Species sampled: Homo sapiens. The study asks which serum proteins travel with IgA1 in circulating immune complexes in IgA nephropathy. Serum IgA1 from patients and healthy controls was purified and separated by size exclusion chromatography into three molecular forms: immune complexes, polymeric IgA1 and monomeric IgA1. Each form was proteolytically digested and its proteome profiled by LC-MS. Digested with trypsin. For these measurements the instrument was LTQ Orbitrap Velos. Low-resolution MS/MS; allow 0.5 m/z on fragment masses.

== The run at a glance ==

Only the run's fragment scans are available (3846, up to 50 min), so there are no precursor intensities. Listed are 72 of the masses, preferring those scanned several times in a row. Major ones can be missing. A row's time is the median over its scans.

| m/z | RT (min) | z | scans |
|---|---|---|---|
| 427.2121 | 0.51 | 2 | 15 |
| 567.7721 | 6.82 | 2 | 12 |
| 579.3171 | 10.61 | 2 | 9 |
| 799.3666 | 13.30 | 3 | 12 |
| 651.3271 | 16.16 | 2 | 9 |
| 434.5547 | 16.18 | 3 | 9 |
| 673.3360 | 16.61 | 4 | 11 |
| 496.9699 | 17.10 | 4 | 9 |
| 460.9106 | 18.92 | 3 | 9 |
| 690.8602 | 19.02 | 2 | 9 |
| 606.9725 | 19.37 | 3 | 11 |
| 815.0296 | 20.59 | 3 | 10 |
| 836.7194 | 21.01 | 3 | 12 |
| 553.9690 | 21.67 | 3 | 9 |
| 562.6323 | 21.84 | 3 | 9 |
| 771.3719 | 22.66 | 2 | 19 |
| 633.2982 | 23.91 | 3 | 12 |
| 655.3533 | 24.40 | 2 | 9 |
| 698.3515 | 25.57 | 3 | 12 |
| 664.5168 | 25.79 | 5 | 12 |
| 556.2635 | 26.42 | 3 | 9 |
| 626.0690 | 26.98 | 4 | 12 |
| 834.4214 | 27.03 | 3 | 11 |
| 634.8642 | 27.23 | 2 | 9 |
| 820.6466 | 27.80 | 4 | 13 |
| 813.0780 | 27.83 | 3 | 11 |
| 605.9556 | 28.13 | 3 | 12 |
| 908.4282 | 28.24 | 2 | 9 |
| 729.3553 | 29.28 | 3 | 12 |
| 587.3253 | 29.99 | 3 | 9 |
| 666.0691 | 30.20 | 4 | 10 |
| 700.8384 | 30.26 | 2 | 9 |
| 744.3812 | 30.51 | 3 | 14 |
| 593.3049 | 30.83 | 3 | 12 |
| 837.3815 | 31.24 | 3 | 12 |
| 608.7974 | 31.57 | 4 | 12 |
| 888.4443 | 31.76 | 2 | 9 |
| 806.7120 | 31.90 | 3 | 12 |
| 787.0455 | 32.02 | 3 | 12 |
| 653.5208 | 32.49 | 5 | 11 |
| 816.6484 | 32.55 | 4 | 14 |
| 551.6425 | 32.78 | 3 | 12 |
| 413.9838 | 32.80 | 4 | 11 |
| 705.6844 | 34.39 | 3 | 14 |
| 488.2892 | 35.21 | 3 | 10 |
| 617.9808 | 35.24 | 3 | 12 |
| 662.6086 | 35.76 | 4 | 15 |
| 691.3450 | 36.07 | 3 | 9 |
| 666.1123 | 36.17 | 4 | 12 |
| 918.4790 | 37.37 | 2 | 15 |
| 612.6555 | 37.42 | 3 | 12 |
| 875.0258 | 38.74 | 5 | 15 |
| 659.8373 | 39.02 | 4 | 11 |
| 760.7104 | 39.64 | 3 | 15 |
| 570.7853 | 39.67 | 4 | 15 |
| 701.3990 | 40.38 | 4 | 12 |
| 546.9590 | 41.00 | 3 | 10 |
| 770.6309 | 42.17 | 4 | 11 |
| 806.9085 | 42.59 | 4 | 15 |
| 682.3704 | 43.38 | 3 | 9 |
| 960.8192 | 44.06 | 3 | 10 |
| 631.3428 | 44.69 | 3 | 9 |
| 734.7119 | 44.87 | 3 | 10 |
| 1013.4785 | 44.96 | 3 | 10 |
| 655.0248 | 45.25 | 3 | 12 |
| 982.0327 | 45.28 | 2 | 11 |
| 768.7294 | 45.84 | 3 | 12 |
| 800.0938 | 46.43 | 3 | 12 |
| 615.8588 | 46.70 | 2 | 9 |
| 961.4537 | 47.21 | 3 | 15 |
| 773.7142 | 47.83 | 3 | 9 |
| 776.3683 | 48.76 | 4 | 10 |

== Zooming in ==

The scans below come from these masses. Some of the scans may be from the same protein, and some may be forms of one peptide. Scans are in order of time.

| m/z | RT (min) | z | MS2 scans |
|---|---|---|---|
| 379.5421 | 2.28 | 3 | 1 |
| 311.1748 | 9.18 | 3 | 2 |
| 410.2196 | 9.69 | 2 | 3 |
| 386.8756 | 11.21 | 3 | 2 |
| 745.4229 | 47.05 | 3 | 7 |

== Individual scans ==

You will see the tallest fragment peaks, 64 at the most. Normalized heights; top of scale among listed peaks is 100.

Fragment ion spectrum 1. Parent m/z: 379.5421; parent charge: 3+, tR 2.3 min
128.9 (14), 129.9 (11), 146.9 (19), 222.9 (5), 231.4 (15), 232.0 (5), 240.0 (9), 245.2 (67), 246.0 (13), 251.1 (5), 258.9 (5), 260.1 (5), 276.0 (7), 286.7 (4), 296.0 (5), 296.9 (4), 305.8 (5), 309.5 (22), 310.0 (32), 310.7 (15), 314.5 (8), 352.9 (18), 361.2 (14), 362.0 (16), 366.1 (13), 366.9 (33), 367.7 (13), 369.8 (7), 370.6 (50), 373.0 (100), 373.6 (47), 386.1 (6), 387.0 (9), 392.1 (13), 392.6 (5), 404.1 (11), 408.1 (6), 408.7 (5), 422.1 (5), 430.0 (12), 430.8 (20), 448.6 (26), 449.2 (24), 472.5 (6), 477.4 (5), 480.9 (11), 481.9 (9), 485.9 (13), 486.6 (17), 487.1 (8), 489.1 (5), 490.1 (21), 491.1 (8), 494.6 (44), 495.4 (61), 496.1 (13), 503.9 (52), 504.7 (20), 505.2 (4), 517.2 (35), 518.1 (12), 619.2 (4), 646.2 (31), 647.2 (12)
Marked peaks: {"146.9": "y1", "260.1": "y4²⁺", "276.0": "b2", "310.0": "b5²⁺", "361.2": "a3", "373.6": "precursor-H2O³⁺", "490.1": "b4", "491.1": "b4 M+1"}
Peptide candidates:
#1 QFLTQLMQK: 90%
Protein: Splicing factor 3A subunit 1 (SF3A1, Q15459)

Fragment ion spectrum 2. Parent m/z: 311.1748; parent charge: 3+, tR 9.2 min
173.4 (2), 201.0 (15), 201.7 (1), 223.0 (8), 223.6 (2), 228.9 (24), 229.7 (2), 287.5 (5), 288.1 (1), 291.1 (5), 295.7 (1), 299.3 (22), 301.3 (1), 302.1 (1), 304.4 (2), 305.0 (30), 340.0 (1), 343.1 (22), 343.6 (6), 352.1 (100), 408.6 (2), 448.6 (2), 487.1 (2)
Marked peaks: {"201.0": "a2 or y2-NH3", "228.9": "b2", "352.1": "y6²⁺", "487.1": "b4"}
Peptide candidates:
#1 DLEEVKAK: 99%
Protein: Apolipoprotein A-I (APOA1, P02647)

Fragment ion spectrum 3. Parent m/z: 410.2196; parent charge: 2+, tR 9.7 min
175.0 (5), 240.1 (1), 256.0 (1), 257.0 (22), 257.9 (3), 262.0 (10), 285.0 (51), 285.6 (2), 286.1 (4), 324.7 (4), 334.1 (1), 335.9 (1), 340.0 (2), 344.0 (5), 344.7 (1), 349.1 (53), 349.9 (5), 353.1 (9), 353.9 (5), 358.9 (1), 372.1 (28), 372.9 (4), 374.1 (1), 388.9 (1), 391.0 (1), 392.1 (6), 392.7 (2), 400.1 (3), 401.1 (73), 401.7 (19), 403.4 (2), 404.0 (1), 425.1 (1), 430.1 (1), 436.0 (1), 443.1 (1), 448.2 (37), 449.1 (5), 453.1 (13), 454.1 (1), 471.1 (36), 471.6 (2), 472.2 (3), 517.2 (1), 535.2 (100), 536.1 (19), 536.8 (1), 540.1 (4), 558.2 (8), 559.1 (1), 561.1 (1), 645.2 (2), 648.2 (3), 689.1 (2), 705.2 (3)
Marked peaks: {"175.0": "y1", "262.0": "y2", "344.0": "a4", "349.1": "y3", "372.1": "b4", "372.9": "b4 M+1", "401.1": "precursor-H2O²⁺", "448.2": "y4", "449.1": "y4 M+1", "453.1": "b5-H2O", "471.1": "b5", "540.1": "b6-H2O", "558.2": "b6", "559.1": "b6 M+1", "645.2": "b7"}
Peptide candidates:
#1 QGSVVSSR: 95%
Protein: FERM domain-containing protein 8 (FRMD8, Q9BZ67)

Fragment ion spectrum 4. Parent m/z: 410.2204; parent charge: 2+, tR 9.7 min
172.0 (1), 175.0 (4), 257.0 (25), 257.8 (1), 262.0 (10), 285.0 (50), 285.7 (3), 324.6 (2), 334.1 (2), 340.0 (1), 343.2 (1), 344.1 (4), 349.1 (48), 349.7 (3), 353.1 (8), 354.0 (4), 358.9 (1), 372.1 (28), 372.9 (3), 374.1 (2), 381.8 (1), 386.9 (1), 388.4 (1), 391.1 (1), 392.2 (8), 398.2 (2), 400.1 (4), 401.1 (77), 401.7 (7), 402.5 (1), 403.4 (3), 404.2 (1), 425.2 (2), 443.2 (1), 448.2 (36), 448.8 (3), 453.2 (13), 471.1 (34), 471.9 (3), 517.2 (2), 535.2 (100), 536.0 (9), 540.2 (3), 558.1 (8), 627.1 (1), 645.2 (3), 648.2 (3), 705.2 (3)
Same precursor as scan 3 and at about the same time. The peaks in common include scan 3's b4, b5, b6, b7, y1, y2, y3 and y4.
Marked peaks: {"175.0": "y1", "262.0": "y2", "344.1": "a4", "349.1": "y3", "372.1": "b4", "401.1": "precursor-H2O²⁺", "448.2": "y4", "453.2": "b5-H2O", "471.1": "b5", "540.2": "b6-H2O", "558.1": "b6", "645.2": "b7"}
Peptide candidates:
#1 QGSVVSSR: 85%
#2 QGVSVSSR: 10%
The order of two neighbouring residues is in doubt.
Protein: FERM domain-containing protein 8 (FRMD8, Q9BZ67)

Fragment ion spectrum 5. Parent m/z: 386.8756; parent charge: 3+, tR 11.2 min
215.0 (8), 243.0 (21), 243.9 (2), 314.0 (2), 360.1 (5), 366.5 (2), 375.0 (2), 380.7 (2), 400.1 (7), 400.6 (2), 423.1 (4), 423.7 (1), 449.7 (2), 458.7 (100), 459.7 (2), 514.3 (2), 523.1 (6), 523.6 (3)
Marked peaks: {"360.1": "y3", "400.1": "b7²⁺", "458.7": "y8²⁺"}
Peptide candidates:
#1 SREAFHAGKR: 60%
#2 other: 40%
Protein: Zinc finger protein 419 (ZNF419, Q96HQ0) (or a close relative), if the peptide is right

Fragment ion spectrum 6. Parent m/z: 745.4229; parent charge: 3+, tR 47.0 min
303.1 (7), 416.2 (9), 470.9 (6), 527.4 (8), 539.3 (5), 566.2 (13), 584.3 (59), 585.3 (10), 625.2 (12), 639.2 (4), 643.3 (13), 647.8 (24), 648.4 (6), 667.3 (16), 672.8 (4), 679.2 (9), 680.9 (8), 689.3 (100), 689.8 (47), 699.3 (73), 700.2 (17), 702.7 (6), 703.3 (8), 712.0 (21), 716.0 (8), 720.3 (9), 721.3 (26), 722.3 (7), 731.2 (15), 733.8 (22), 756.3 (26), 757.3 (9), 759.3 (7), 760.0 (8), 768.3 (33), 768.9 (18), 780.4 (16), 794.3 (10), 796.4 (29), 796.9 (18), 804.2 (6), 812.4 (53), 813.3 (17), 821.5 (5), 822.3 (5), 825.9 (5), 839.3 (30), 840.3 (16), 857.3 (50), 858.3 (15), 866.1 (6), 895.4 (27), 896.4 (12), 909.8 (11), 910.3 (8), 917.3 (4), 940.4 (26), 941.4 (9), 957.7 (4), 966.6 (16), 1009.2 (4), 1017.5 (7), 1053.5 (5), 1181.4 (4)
Marked peaks: {"303.1": "y2", "470.9": "b9²⁺", "527.4": "b10²⁺", "566.2": "b6-NH3 or y5-H2O", "584.3": "y5", "585.3": "y5 M+1", "647.8": "y11²⁺", "768.3": "b14-H2O²⁺", "825.9": "b15²⁺", "940.4": "b9", "941.4": "b9 M+1", "957.7": "b18-H2O²⁺", "966.6": "b18²⁺", "1053.5": "b10"}
Peptide candidates:
#1 GSRPQGPFLIADKWPALPRK: 60%
#2 other: 40%
Protein: Matrix metalloproteinase-9 (MMP9, P14780), if the peptide is right

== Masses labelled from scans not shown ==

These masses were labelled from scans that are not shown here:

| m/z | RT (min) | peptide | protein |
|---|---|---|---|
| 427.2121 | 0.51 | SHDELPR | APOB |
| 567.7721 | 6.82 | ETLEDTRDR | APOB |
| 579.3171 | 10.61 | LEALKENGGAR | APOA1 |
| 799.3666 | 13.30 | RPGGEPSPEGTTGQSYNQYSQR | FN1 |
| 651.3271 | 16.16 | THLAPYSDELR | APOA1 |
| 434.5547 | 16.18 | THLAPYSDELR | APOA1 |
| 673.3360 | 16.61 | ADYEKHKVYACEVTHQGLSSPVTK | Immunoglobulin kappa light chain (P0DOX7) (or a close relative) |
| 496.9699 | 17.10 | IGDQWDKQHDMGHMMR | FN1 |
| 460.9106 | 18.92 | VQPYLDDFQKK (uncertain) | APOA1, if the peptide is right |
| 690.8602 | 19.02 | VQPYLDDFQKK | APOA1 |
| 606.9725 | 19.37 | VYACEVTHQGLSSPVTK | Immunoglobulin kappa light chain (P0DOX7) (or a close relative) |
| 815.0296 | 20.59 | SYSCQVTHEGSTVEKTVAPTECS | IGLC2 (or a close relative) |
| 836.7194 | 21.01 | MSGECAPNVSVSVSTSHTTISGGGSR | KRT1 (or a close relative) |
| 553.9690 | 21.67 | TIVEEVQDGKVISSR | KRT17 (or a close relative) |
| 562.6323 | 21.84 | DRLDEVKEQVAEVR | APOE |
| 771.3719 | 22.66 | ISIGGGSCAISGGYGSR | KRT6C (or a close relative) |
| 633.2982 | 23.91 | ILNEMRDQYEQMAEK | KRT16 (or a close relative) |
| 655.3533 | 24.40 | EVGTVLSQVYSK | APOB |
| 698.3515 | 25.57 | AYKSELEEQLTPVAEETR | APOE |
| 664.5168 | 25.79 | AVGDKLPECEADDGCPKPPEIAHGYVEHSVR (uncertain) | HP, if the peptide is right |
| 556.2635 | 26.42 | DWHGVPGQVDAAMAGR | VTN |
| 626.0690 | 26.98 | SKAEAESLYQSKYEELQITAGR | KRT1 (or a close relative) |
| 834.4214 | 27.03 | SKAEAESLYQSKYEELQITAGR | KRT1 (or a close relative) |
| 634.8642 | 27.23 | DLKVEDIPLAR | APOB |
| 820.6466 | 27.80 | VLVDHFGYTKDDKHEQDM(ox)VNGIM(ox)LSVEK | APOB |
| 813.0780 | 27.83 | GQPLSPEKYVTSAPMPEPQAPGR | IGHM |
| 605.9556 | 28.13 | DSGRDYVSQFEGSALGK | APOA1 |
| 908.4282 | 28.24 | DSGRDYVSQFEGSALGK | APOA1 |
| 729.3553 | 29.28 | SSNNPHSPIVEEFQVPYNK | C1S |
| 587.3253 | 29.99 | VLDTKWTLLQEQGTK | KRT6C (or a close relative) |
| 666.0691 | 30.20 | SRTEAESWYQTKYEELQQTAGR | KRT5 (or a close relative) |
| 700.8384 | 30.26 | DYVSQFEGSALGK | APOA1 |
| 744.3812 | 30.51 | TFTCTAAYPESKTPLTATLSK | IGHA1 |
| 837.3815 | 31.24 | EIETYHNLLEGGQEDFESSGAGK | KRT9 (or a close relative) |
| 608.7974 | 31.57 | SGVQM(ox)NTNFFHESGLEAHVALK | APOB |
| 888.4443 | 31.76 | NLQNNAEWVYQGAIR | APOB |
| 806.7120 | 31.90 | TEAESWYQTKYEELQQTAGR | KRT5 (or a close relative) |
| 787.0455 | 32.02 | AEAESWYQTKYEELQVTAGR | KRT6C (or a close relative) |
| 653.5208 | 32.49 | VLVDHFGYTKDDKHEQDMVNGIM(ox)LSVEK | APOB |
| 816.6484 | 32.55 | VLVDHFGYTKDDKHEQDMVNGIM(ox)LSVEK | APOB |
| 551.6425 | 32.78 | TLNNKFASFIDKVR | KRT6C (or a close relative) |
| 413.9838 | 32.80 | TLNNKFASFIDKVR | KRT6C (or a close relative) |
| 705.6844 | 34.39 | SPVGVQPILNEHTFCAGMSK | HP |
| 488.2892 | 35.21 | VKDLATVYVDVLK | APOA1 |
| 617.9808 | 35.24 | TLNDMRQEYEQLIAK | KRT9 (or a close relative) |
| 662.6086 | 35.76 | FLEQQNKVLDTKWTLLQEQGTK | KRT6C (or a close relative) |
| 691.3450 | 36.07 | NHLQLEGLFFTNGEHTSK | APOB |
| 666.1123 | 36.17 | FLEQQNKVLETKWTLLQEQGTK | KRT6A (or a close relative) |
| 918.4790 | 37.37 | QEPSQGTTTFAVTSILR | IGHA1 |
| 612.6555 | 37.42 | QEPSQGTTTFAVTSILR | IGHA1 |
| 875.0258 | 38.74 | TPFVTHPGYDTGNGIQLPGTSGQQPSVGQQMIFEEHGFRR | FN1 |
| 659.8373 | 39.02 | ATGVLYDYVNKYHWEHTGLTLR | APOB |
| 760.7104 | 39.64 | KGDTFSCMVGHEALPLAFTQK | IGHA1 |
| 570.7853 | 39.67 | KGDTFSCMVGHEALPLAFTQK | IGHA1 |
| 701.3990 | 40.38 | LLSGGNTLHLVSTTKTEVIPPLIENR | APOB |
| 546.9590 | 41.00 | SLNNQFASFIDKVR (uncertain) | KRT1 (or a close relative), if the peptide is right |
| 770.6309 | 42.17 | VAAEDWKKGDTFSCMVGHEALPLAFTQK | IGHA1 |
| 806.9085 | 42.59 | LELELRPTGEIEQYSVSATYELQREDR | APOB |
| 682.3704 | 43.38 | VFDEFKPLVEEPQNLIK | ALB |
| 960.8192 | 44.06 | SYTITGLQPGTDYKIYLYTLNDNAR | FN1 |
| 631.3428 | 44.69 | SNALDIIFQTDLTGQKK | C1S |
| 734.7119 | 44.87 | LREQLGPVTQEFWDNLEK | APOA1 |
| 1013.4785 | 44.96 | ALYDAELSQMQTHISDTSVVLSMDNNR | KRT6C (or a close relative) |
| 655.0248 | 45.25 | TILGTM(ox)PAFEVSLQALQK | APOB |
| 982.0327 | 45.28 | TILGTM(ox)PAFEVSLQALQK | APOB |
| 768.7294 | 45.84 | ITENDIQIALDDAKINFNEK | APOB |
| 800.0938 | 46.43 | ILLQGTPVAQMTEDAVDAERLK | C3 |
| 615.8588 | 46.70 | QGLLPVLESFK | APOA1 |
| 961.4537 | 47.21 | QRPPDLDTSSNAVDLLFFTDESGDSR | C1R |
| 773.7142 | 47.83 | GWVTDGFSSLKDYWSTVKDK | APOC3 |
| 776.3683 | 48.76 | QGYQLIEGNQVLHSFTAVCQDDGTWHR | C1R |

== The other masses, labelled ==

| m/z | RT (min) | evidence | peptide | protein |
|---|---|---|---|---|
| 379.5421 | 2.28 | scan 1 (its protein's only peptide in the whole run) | QFLTQLMQK | SF3A1 (rests on one peptide) |
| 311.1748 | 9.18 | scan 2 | DLEEVKAK | APOA1 |
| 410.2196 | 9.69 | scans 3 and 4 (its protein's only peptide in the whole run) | QGSVVSSR | FRMD8 (rests on one peptide) |
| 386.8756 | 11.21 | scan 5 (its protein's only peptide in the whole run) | SREAFHAGKR (uncertain) | ZNF419 (or a close relative), if the peptide is right (rests on one peptide) |
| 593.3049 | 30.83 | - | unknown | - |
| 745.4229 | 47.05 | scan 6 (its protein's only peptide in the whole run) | GSRPQGPFLIADKWPALPRK (uncertain) | MMP9, if the peptide is right (rests on one peptide) |